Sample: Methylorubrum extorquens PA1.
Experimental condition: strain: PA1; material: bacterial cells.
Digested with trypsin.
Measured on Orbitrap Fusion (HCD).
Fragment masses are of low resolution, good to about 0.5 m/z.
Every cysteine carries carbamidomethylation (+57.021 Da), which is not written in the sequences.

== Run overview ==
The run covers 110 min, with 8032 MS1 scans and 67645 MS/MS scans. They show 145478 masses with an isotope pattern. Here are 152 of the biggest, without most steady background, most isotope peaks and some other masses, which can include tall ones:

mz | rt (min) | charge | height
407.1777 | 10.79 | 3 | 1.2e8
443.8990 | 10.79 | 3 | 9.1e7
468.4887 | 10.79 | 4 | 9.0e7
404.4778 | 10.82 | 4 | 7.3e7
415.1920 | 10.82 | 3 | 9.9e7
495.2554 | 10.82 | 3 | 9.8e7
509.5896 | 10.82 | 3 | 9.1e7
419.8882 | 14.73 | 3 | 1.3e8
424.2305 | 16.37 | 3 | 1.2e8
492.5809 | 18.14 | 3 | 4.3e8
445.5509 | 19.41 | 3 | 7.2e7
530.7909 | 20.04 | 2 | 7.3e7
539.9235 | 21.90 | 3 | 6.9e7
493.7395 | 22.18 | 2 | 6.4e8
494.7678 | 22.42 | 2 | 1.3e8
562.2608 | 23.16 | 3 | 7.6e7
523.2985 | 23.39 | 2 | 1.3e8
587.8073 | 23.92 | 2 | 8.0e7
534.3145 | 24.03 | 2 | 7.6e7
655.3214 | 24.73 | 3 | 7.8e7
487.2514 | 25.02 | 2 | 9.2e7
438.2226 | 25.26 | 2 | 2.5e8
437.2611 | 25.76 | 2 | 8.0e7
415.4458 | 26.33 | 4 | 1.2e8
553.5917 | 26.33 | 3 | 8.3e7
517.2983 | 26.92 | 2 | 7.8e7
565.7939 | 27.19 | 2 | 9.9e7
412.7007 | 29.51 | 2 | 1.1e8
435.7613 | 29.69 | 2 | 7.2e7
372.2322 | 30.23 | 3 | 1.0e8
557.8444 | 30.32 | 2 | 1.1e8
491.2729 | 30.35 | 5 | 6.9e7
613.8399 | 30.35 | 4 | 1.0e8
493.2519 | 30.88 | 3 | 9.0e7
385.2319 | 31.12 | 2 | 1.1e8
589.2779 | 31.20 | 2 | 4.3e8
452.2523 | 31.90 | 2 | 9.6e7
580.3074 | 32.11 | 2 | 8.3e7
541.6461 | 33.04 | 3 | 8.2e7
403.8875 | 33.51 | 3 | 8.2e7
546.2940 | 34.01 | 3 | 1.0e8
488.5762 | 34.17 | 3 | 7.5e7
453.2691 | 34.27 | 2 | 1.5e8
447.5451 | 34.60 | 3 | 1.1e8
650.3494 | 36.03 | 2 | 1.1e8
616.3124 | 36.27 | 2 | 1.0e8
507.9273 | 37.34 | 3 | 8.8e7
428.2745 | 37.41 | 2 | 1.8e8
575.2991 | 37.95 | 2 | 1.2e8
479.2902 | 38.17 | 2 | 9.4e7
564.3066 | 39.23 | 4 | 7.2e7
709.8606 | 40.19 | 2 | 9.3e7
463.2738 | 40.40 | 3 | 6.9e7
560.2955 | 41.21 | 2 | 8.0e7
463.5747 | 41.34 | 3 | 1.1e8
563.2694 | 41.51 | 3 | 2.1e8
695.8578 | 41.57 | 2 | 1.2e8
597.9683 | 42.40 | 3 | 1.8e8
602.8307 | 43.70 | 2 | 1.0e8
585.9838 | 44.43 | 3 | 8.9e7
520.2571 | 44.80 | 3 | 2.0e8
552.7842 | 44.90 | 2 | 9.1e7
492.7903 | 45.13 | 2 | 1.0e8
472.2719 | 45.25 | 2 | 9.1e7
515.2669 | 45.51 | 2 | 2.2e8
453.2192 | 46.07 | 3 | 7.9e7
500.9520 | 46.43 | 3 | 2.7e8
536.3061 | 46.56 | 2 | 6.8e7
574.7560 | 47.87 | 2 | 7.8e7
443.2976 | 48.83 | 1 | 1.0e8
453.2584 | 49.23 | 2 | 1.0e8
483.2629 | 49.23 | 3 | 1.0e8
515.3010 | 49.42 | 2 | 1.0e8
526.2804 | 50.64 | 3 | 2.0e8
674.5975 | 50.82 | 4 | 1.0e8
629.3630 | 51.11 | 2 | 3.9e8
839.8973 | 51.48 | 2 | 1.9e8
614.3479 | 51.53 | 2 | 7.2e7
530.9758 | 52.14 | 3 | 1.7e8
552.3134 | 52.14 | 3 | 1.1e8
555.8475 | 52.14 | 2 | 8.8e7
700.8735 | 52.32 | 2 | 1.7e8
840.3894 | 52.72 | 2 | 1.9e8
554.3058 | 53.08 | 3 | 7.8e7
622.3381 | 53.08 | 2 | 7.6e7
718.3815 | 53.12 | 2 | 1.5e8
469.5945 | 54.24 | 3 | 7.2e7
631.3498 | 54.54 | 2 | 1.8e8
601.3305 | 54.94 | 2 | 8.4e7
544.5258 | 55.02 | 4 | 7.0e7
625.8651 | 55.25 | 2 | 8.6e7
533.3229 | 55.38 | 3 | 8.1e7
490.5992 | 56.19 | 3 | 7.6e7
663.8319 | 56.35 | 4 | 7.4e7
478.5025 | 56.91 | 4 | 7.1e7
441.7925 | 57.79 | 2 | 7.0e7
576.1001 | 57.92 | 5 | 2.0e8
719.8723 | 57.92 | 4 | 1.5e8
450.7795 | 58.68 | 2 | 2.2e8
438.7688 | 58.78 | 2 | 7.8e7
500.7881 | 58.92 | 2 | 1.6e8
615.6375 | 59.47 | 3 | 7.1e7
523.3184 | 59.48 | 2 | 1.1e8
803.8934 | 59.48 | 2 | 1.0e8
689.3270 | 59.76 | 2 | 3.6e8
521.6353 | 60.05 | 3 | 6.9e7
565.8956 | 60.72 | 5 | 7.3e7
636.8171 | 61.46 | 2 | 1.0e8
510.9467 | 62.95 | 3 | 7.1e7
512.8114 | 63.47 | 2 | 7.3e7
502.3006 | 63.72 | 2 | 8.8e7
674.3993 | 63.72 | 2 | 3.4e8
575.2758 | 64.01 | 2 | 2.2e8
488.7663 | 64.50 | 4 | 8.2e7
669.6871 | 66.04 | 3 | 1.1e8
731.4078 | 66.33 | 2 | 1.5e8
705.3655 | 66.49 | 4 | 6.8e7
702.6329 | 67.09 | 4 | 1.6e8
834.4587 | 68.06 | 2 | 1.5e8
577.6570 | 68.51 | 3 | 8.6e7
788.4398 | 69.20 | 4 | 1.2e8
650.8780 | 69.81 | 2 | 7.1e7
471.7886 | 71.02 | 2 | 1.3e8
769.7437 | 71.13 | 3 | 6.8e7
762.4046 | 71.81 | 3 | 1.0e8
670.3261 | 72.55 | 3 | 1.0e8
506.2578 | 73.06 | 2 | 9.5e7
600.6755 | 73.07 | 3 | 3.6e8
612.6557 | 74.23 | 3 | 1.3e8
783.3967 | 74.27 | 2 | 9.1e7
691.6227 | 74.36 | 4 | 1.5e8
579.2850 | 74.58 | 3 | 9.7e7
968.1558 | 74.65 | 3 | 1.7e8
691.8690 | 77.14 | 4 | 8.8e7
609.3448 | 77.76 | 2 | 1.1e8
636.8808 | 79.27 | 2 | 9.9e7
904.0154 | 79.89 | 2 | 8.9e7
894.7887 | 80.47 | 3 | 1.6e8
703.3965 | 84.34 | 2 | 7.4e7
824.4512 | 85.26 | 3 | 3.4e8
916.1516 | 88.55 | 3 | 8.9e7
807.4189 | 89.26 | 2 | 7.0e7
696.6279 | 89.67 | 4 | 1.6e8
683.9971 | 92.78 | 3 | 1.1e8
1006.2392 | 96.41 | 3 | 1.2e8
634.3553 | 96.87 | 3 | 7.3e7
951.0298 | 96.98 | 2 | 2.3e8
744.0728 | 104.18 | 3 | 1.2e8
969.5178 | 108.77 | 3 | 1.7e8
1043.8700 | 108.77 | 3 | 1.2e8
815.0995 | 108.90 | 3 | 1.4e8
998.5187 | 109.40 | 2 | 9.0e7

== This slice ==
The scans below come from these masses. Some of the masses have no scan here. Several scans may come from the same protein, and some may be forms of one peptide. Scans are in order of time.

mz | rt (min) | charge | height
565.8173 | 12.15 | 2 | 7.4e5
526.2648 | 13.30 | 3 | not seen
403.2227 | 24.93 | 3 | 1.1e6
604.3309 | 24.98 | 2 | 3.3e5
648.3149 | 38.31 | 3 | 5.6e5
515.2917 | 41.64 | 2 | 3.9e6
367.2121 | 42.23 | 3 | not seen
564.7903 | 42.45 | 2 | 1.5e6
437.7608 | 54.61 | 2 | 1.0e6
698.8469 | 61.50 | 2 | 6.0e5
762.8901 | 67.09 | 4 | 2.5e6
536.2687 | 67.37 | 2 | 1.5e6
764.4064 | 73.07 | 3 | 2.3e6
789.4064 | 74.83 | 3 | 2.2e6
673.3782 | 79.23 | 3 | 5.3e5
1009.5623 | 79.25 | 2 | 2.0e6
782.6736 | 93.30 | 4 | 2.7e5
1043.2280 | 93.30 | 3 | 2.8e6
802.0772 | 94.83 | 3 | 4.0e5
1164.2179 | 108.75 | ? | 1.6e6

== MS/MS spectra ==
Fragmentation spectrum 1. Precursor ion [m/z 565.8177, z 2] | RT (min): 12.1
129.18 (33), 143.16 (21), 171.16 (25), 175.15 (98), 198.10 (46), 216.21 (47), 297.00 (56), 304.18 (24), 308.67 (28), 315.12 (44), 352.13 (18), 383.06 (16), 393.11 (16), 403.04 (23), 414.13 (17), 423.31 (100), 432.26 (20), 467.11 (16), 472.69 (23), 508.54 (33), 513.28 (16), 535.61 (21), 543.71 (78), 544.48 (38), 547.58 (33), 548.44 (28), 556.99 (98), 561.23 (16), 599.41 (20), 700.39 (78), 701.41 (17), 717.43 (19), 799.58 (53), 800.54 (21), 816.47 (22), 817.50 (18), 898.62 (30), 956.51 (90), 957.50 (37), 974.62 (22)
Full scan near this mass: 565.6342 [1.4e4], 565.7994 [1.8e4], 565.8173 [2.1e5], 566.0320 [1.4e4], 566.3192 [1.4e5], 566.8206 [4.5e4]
Proposed sequence: no reliable match

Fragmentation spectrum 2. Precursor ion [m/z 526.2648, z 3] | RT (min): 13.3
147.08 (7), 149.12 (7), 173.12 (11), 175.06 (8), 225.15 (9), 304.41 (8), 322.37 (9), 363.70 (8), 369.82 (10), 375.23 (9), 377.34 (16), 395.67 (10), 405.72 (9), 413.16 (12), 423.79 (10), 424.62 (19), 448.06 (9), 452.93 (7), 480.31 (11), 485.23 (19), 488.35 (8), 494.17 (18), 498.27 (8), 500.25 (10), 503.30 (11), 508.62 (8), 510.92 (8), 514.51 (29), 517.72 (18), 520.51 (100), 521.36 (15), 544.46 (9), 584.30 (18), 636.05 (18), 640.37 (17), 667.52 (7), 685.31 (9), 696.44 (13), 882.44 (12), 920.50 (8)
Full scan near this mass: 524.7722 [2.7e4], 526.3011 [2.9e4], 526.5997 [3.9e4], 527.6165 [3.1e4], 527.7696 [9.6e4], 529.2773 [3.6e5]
Proposed sequence: QTGALHSELHQAER
Certainty: secure, 99%
Source protein: DNA primase (dnaG, A0A2N9AY96, Methylorubrum extorquens)
Assignments: y1 at 175.06, y9-H2O+++ at 363.70, y9+++ at 369.82, y3 at 375.23, y6++ at 377.34, b8++ at 413.16, y8++ or y4-H2O at 485.23, y4 at 503.30, p-H2O+++ at 520.51, y5 at 640.37, y7 at 882.44, b9-NH3 at 920.50

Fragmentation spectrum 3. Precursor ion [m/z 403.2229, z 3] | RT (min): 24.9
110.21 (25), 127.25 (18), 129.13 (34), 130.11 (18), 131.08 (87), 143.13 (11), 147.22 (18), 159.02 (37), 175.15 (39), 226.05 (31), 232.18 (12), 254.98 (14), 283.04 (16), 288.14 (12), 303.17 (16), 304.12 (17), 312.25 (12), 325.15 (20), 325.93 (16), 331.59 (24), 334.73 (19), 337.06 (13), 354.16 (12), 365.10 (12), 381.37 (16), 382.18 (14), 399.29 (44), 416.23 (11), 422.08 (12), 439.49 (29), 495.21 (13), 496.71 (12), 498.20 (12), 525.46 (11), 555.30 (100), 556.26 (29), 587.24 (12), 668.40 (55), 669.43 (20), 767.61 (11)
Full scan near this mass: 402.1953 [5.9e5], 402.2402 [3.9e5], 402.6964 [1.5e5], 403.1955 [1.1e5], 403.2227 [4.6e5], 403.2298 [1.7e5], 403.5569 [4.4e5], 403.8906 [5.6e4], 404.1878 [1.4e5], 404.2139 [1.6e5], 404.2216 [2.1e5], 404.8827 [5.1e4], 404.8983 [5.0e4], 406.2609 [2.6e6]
Proposed sequence: SAGPQVLGVSHR
Certainty: secure, 99%
Source protein: a variant or close relative of Putative ABC-type Co2+ transport system, periplasmic component (Mchl_1473, B7KRY6, Methylorubrum extorquens)
Assignments: imm. H at 110.21, a2 at 131.08, b2 at 159.02, y1 at 175.15, y2 at 312.25, y6++ at 334.73, y3 at 399.29, y9++ at 496.71, y4 at 498.20, y10++ at 525.46, y5 at 555.30, y5 iso1 at 556.26, y6 at 668.40, y6 iso1 at 669.43, y7 at 767.61

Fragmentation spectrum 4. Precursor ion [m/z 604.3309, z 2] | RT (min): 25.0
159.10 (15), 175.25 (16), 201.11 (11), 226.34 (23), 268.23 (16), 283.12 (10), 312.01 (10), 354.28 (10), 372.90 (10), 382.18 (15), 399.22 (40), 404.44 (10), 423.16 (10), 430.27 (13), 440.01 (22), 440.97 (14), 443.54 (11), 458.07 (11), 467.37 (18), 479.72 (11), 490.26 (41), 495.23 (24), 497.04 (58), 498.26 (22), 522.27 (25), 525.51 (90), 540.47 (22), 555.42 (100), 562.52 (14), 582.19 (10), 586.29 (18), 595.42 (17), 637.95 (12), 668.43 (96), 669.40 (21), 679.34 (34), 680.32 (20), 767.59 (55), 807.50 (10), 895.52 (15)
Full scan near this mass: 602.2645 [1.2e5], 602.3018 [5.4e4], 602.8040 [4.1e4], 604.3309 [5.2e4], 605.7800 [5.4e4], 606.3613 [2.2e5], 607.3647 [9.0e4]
Same neutral mass as scan 3, in a different charge state and at about the same time. Recurring here: scan 3's y1, y2, y3, y5, y6, y7, y9++ and y10++.
Proposed sequence: SAGPQVLGVSHR
Certainty: secure, 99%
Source protein: a variant or close relative of Putative ABC-type Co2+ transport system, periplasmic component (Mchl_1473, B7KRY6, Methylorubrum extorquens)
Assignments: b2 at 159.10, y1 at 175.25, y2 at 312.01, y3-NH3 at 382.18, y3 at 399.22, b5-H2O at 423.16, y9++ at 497.04, b6-H2O at 522.27, y10++ at 525.51, b6 at 540.47, y5 at 555.42, p-H2O++ at 595.42, y6 at 668.43, y6 iso1 at 669.40, y7 at 767.59, y8 at 895.52

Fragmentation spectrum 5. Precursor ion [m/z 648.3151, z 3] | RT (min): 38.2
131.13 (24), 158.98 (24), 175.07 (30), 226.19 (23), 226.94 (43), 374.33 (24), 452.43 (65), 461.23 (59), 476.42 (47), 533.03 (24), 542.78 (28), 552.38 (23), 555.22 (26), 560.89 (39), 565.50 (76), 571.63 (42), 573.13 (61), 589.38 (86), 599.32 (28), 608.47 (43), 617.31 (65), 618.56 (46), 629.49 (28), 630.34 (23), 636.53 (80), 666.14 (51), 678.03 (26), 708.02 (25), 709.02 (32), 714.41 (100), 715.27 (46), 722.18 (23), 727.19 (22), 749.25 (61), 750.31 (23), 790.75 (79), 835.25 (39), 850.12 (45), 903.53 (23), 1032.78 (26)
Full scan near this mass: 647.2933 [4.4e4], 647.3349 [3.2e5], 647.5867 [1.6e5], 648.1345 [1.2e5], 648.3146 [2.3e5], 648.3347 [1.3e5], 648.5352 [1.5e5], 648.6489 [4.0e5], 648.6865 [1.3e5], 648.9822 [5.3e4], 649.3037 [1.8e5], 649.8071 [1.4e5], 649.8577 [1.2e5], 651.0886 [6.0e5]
Proposed sequence: no confident match

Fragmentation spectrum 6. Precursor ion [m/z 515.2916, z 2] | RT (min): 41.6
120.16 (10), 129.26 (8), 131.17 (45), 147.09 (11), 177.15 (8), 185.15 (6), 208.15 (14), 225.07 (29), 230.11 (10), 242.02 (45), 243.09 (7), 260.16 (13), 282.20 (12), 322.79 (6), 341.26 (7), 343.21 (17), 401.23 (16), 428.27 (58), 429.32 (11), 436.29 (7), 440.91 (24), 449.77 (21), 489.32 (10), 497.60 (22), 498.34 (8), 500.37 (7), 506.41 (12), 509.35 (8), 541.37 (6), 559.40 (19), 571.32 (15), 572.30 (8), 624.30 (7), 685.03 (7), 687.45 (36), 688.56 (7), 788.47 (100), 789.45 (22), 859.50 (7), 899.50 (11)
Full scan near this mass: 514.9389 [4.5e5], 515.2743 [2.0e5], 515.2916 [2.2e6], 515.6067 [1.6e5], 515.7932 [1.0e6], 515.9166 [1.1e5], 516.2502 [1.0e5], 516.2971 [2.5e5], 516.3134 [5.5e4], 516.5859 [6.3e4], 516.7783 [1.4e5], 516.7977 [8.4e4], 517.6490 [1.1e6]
Proposed sequence: LQTGAMPALK
Certainty: secure, 99%
Source protein: Putative ABC-type Co2+ transport system, periplasmic component (Mchl_1473, B7KRY6, Methylorubrum extorquens)
Assignments: y1 at 147.09, b2-NH3 at 225.07, b2 at 242.02, y2 at 260.16, b3 at 343.21, y4 at 428.27, y4 iso1 at 429.32, y9-H2O++ at 449.77, p-H2O++ at 506.41, y5-H2O at 541.37, y5 at 559.40, y7 at 687.45, y7 iso1 at 688.56, y8 at 788.47, y8 iso1 at 789.45, y9-NH3 at 899.50

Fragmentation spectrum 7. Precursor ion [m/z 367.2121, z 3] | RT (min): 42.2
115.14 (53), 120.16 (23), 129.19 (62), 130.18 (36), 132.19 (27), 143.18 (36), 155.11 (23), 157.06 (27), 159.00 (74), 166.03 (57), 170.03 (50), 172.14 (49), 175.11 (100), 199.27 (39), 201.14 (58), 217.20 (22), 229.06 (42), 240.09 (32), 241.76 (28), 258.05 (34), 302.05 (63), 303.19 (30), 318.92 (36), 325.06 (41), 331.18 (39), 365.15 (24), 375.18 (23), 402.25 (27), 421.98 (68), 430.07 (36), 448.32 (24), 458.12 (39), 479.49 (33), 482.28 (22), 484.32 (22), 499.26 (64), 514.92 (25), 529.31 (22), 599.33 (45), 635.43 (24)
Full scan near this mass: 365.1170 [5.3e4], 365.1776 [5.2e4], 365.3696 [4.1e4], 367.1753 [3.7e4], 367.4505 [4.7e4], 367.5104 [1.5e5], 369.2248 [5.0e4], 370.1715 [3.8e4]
Proposed sequence: AADLLGLDRR
Certainty: secure, 99%
Source protein: ATP-binding protein (KEC54_18910, A0AAX3WAJ5, Methylorubrum extorquens)
Assignments: a2 at 115.14, b2 at 143.18, y1-H2O at 157.06, y1 at 175.11, b3 at 258.05, y2 at 331.18, y6++ at 365.15, y7++ at 421.98, y8++ at 479.49, b5 at 484.32, y9++ at 514.92

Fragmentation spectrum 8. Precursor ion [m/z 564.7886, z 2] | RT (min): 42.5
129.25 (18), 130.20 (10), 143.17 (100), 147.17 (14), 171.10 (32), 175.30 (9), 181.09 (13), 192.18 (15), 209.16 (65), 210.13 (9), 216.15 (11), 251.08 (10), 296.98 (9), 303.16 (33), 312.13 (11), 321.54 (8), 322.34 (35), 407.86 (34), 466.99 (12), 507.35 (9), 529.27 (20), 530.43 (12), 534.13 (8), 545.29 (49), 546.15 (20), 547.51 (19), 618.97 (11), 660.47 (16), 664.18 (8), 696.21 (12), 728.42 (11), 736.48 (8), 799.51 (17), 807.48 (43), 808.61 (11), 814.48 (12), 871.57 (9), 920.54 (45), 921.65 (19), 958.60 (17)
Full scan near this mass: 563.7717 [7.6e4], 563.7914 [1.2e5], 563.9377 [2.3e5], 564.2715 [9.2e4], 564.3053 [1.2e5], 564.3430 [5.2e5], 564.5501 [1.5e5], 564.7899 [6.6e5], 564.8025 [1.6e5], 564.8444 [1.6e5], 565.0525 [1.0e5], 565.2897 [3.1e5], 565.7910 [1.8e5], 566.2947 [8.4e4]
Proposed sequence: AVSGPTAPWDK
Certainty: probable, 95%
Source protein: Putative ABC-type Co2+ transport system, periplasmic component (Mchl_1473, B7KRY6, Methylorubrum extorquens)
Assignments: a2 at 143.17, y1 at 147.17, b2 at 171.10, y7++ at 407.86, y10++ at 529.27, y4 at 545.29, y4 iso1 at 546.15, y7 at 814.48, y8 at 871.57, y9 at 958.60

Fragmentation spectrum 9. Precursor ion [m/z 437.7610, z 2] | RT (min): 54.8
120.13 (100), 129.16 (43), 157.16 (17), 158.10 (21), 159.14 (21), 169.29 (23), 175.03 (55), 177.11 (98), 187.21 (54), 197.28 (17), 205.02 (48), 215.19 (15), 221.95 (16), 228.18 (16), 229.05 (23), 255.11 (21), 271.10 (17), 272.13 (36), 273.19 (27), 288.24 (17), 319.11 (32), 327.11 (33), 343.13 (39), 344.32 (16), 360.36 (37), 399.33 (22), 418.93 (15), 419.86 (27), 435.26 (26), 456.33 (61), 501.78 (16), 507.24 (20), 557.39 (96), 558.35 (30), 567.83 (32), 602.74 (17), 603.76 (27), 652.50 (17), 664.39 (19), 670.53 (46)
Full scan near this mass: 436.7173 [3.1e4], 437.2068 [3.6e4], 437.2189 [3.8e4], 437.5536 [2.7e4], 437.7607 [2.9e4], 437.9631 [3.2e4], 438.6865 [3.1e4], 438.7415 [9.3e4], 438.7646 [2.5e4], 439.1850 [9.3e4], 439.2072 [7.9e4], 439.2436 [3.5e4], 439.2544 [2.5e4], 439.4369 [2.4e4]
Proposed sequence: none found

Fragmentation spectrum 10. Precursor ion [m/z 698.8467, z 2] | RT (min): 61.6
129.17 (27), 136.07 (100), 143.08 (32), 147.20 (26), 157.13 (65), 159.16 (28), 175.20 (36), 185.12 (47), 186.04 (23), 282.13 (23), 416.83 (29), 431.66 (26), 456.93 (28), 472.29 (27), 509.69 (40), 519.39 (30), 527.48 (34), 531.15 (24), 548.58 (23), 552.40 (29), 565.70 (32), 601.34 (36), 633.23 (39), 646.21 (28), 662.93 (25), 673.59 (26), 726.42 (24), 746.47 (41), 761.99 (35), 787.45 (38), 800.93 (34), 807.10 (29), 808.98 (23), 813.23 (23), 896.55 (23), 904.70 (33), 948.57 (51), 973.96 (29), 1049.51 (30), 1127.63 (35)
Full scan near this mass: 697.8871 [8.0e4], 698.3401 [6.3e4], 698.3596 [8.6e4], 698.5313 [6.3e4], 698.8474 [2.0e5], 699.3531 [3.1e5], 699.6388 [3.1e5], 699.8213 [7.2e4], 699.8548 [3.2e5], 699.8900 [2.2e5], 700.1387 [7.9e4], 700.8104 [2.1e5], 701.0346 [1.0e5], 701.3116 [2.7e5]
Proposed sequence: ALYTSDLNGWTR
Certainty: secure, 99%
Source protein: Alcohol dehydrogenase (BK022_20465, A0A1S1NX11, Methylorubrum extorquens)
Assignments: imm. Y at 136.07, a2 or y1-H2O at 157.13, imm. W at 159.16, y1 at 175.20, b2 at 185.12, y7++ at 431.66, y4 at 519.39, y5 at 633.23, y6 at 746.47, y8 at 948.57, y9 at 1049.51

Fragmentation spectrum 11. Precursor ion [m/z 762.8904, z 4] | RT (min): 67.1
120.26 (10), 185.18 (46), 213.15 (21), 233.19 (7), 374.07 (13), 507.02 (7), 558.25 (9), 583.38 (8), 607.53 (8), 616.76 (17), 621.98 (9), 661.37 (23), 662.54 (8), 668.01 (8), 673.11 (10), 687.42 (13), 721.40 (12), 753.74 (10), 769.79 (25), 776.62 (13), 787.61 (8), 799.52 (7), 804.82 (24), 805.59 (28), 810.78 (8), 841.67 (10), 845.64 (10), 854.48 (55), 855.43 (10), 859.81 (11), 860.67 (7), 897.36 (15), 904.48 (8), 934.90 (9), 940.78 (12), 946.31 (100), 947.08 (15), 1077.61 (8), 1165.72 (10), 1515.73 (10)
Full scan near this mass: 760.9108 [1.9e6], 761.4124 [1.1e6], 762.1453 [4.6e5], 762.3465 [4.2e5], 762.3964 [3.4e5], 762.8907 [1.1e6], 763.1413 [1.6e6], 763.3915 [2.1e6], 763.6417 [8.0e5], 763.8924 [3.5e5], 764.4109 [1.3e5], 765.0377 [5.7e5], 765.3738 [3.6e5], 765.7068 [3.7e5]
Proposed sequence: VLFEGRPLDGASVVATDGVNFKSEADQAR
Certainty: secure, 99%
Source protein: Putative ABC-type Co2+ transport system, periplasmic component (Mchl_1473, B7KRY6, Methylorubrum extorquens)
Assignments: imm. F at 120.26, a2 at 185.18, b2 at 213.15, y3 at 374.07, y10++ at 583.38, b12++ at 621.98, y12++ at 661.37, y14++ at 769.79, y7 at 776.62, b23+++ at 787.61, b7 at 799.52, y15++ at 804.82, y16-H2O++ at 845.64, y26+++ at 897.36, y8 at 904.48, y27+++ at 946.31, y10 at 1165.72

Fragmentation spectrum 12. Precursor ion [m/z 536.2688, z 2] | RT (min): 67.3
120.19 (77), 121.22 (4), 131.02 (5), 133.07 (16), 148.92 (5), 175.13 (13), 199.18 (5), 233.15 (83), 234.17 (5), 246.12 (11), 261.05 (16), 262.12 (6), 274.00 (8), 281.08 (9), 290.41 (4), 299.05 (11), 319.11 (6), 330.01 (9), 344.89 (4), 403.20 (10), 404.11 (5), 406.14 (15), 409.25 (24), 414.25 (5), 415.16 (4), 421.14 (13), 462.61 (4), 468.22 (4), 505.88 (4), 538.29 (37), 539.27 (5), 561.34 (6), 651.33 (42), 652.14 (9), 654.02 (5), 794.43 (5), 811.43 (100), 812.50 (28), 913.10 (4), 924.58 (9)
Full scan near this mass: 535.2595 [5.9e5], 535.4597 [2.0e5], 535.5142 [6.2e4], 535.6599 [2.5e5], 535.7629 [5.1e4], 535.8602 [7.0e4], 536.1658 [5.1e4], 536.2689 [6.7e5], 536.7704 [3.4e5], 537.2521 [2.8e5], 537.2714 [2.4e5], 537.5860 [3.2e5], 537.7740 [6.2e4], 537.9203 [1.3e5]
Proposed sequence: FLCLEFSR
Certainty: secure, 99%
Source protein: Ubiquinone/menaquinone biosynthesis C-methyltransferase UbiE (ubiE, B7L2M9, Methylorubrum extorquens)
Assignments: y1 at 175.13, a2 at 233.15, b2 at 261.05, y2 at 262.12, b3-H2O at 403.20, y6++ at 406.14, y3 at 409.25, b3 at 421.14, y4 at 538.29, y4 iso1 at 539.27, y5 at 651.33, y5 iso1 at 652.14, y6-NH3 at 794.43, y6 at 811.43, y6 iso1 at 812.50, y7 at 924.58

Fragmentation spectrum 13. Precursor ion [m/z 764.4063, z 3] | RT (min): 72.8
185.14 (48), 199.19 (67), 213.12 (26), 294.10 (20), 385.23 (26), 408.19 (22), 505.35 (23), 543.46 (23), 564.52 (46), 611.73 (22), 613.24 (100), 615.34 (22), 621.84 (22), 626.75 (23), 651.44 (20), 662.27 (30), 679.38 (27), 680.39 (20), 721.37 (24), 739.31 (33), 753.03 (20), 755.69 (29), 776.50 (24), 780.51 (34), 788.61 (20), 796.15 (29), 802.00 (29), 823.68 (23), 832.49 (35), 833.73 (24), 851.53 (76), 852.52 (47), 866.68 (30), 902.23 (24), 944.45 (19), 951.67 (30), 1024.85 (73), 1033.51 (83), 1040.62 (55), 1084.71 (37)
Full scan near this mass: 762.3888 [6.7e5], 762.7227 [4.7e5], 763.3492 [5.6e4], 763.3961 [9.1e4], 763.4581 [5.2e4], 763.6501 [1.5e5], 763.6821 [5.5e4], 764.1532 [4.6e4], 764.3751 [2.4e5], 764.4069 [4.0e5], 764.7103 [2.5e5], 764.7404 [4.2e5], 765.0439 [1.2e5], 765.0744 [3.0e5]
Relative to scan 11, this peptide measures about 757.34 Da lighter. Recurring here: scan 11's b2 and b12++. Shifted by that mass: that scan's y10 to 408.19 (y3 here).
Proposed sequence: VLFEGRPLDGASVVATDGVNFK
Certainty: probable, 90%
Source protein: Putative ABC-type Co2+ transport system, periplasmic component (Mchl_1473, B7KRY6, Methylorubrum extorquens)
Assignments: a2 at 185.14, b2 at 213.12, y3 at 408.19, y5 at 564.52, b12++ at 621.84, y6 at 679.38, b14++ at 721.37, y7 at 780.51, y8 at 851.53, y8 iso1 at 852.52, y18++ at 902.23, b10 at 1084.71

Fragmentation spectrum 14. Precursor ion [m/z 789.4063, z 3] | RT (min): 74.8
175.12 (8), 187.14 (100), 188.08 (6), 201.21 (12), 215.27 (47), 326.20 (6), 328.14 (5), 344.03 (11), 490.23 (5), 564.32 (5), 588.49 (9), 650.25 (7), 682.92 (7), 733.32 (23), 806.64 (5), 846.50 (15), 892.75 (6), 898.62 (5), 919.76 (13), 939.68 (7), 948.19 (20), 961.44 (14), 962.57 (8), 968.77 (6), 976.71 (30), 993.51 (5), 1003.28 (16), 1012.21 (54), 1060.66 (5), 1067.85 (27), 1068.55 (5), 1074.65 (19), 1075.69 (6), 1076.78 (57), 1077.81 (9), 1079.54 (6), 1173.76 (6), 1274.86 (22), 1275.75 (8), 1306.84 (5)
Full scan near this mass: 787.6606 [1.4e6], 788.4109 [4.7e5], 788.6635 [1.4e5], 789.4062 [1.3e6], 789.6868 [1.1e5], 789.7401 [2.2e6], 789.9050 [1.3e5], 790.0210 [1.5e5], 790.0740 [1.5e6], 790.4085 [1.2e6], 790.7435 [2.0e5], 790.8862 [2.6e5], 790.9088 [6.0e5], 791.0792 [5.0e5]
Proposed sequence: TLEAGGPETHVTVLDINEAMLR
Certainty: secure, 99%
Source protein: Ubiquinone/menaquinone biosynthesis C-methyltransferase UbiE (ubiE, B7L2M9, Methylorubrum extorquens)
Assignments: y1 at 175.12, a2 at 187.14, b2 at 215.27, b3-H2O at 326.20, b3 at 344.03, y4 at 490.23, b12-H2O++ at 588.49, y6 at 733.32, y14++ at 806.64, y7 at 846.50, y16++ at 919.76, y17++ at 948.19, y8 at 961.44, y8 iso1 at 962.57, y18++ at 976.71, b10 at 993.51, y19-H2O++ at 1003.28, y19++ at 1012.21, y20-H2O++ at 1067.85, y9 at 1074.65, y9 iso1 at 1075.69, y20++ at 1076.78, y10 at 1173.76, y11 at 1274.86, y11 iso1 at 1275.75

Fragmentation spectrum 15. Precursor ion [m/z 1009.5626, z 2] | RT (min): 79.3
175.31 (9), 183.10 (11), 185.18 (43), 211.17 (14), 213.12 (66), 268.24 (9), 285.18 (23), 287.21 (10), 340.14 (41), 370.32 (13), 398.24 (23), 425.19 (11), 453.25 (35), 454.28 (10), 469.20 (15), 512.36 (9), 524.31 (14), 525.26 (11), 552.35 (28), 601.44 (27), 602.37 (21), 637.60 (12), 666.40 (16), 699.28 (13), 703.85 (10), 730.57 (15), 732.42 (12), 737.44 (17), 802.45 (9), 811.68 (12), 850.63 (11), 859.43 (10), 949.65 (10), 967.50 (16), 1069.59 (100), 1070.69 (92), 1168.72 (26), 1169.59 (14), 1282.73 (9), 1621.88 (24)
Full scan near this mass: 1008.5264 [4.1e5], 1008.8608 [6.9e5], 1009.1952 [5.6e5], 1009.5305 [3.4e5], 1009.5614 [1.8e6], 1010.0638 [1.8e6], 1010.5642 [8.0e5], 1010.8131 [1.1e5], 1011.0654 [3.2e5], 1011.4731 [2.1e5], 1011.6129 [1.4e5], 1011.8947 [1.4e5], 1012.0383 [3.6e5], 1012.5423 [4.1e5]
Proposed sequence: IVGQPLEIVPLEEPAAASGK
Certainty: probable, 90%
Source protein: Putative ABC-type Co2+ transport system, periplasmic component (Mchl_1473, B7KRY6, Methylorubrum extorquens)
Assignments: a2 at 185.18, b2 at 213.12, a4 at 370.32, b4 at 398.24, y7 at 601.44, y8 at 730.57, b7 at 737.44, b8 at 850.63, y9 at 859.43, b9 at 949.65, y11 at 1069.59, y12 at 1168.72, y12 iso1 at 1169.59

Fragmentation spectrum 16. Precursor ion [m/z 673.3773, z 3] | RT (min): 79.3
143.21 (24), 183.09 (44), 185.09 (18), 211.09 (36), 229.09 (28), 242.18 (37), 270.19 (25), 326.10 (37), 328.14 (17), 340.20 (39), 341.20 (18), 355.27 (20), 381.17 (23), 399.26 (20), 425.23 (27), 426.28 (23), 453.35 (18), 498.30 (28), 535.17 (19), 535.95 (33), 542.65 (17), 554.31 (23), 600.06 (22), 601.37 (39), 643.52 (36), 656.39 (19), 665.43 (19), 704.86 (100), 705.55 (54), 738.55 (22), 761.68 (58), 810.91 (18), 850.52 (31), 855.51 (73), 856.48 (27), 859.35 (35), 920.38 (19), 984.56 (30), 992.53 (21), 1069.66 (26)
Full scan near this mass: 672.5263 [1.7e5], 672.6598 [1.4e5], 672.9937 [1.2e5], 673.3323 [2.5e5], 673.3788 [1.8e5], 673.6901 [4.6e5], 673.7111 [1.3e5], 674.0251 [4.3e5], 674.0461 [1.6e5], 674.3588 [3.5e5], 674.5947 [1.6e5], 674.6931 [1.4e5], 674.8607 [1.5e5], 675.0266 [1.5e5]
Same neutral mass as scan 15, at another charge and at about the same time. The peaks in common include that scan's b8, y7, y9 and y11.
Proposed sequence: IVGQPLEIVPLEEPAAASGK
Certainty: probable, 90%
Source protein: Putative ABC-type Co2+ transport system, periplasmic component (Mchl_1473, B7KRY6, Methylorubrum extorquens)
Assignments: a2 at 185.09, a3 at 242.18, b3 at 270.19, b4-NH3 at 381.17, y11++ at 535.17, y7 at 601.37, y16++ at 810.91, b8 at 850.52, b17-H2O++ at 855.51, y9 at 859.35, y11 at 1069.66

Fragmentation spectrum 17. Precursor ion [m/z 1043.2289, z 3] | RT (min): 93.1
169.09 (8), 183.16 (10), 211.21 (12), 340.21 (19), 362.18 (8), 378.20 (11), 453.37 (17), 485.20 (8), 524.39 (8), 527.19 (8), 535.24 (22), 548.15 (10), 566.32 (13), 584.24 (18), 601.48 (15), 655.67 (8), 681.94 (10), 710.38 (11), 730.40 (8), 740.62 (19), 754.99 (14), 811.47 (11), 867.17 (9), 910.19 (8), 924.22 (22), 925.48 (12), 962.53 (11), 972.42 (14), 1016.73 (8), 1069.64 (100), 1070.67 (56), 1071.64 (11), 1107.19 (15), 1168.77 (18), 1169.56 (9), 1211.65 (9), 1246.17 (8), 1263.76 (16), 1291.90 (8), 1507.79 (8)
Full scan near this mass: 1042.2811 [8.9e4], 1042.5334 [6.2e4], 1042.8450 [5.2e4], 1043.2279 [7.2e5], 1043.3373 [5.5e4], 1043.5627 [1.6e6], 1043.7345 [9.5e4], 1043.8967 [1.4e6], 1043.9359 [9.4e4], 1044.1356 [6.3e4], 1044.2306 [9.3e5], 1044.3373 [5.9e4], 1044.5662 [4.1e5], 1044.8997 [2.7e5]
Compared with scan 15, this peptide measures about 1109.55 Da heavier. Recurring here: scan 15's y7, y8, y11 and y12. Shifted by that mass: that scan's b4 to 1507.79 (b15 here).
Proposed sequence: AVSGPTAPWDKIVGQPLEIVPLEEPAAASGK
Certainty: probable, 90%
Source protein: Putative ABC-type Co2+ transport system, periplasmic component (Mchl_1473, B7KRY6, Methylorubrum extorquens)
Assignments: y4 at 362.18, a6 at 485.20, b7-H2O at 566.32, b7 at 584.24, y7 at 601.48, y8 at 730.40, b18++ at 924.22, y10 at 972.42, y11 at 1069.64, y11 iso1 at 1070.67, y12 at 1168.77, y13-H2O or y24-H2O++ at 1263.76, b15 at 1507.79

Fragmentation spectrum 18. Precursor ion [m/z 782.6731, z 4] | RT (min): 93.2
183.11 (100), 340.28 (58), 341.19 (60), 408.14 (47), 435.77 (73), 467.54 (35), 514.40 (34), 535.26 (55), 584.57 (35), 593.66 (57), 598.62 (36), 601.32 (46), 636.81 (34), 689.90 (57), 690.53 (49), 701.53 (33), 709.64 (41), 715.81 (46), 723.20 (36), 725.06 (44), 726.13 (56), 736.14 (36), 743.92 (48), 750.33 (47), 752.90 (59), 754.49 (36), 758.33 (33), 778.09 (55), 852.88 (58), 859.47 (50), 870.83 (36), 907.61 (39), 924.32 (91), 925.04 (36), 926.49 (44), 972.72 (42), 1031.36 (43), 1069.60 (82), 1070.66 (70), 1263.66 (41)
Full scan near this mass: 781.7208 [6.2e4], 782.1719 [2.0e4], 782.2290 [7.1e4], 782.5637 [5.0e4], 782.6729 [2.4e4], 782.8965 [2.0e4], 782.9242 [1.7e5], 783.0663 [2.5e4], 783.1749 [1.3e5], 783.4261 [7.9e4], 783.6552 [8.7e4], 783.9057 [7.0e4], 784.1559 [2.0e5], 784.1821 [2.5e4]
The same neutral mass as scan 17, in a different charge state and at about the same time. Shared peaks include that scan's b18++, y7, y10 and y11.
Proposed sequence: AVSGPTAPWDKIVGQPLEIVPLEEPAAASGK
Certainty: probable, 90%
Source protein: Putative ABC-type Co2+ transport system, periplasmic component (Mchl_1473, B7KRY6, Methylorubrum extorquens)
Assignments: y7 at 601.32, b14++ at 690.53, b15++ or y22+++ at 754.49, y9 at 859.47, b18++ at 924.32, y10 at 972.72, y11 at 1069.60, y11 iso1 at 1070.66

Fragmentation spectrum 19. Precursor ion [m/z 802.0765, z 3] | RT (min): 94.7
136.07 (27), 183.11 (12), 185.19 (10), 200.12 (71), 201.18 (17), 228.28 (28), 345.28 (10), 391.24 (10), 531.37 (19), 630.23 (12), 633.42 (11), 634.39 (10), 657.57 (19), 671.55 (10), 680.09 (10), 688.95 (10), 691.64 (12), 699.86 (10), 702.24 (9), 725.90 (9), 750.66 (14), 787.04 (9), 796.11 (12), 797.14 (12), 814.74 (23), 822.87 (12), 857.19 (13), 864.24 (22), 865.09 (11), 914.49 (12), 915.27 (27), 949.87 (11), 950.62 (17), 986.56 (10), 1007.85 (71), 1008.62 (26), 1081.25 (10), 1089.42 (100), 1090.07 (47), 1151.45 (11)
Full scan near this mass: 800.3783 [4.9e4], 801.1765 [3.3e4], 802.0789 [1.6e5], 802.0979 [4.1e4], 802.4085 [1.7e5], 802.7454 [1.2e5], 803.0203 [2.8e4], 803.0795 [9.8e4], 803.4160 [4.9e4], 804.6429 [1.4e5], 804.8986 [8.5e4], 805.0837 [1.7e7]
Proposed sequence: NLYDATVEADRQVVEAVADVAR
Certainty: probable, 90%
Source protein: Alcohol dehydrogenase (BK022_20465, A0A1S1NX11, Methylorubrum extorquens)
Assignments: imm. Y at 136.07, a2 at 200.12, b2 at 228.28, y3 at 345.28, b3 at 391.24, y5 at 531.37, y6 at 630.23, b12-H2O++ at 680.09, b12++ at 688.95, p-H2O+++ at 796.11, y15++ at 814.74, y16++ at 864.24, y17++ at 914.49, y18++ at 949.87, y19++ at 1007.85, y20++ at 1089.42

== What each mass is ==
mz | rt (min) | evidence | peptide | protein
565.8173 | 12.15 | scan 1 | unassigned | -
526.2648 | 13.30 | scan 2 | QTGALHSELHQAER | dnaG
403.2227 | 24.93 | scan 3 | SAGPQVLGVSHR | a variant or close relative of Putative ABC-type Co2+ transport system, periplasmic component (B7KRY6)
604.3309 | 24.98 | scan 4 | SAGPQVLGVSHR | a variant or close relative of Putative ABC-type Co2+ transport system, periplasmic component (B7KRY6)
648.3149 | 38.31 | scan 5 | unassigned | -
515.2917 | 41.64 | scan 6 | LQTGAMPALK | Putative ABC-type Co2+ transport system, periplasmic component (B7KRY6)
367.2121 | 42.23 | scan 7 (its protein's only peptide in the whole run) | AADLLGLDRR | ATP-binding protein (A0AAX3WAJ5) (rests on one peptide)
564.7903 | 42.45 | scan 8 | AVSGPTAPWDK | Putative ABC-type Co2+ transport system, periplasmic component (B7KRY6)
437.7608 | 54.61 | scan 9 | unassigned | -
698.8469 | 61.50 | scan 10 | ALYTSDLNGWTR | Alcohol dehydrogenase (A0A1S1NX11)
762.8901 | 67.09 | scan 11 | VLFEGRPLDGASVVATDGVNFKSEADQAR | Putative ABC-type Co2+ transport system, periplasmic component (B7KRY6)
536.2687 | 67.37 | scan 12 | FLCLEFSR | ubiE
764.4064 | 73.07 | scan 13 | VLFEGRPLDGASVVATDGVNFK | Putative ABC-type Co2+ transport system, periplasmic component (B7KRY6)
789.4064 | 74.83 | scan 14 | TLEAGGPETHVTVLDINEAMLR | ubiE
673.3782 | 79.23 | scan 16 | IVGQPLEIVPLEEPAAASGK | Putative ABC-type Co2+ transport system, periplasmic component (B7KRY6)
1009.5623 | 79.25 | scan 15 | IVGQPLEIVPLEEPAAASGK | Putative ABC-type Co2+ transport system, periplasmic component (B7KRY6)
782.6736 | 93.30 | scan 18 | AVSGPTAPWDKIVGQPLEIVPLEEPAAASGK | Putative ABC-type Co2+ transport system, periplasmic component (B7KRY6)
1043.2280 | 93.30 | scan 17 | AVSGPTAPWDKIVGQPLEIVPLEEPAAASGK | Putative ABC-type Co2+ transport system, periplasmic component (B7KRY6)
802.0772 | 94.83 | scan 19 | NLYDATVEADRQVVEAVADVAR | Alcohol dehydrogenase (A0A1S1NX11)
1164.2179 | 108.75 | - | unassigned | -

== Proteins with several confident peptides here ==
- Scans 3, 4, 6, 8, 11, 13, 15, 16, 17 and 18: 7 peptides of Putative ABC-type Co2+ transport system, periplasmic component (Mchl_1473, B7KRY6, Methylorubrum extorquens) or of its close relatives.
- Scans 10 and 19: 2 peptides of Alcohol dehydrogenase (BK022_20465, A0A1S1NX11, Methylorubrum extorquens). These scans cover residues 169-180 and 240-261 of its 326 residues.
- Scans 12 and 14: 2 peptides of Ubiquinone/menaquinone biosynthesis C-methyltransferase UbiE (ubiE, B7L2M9, Methylorubrum extorquens). These scans cover residues 89-110 and 173-180 of its 259 residues.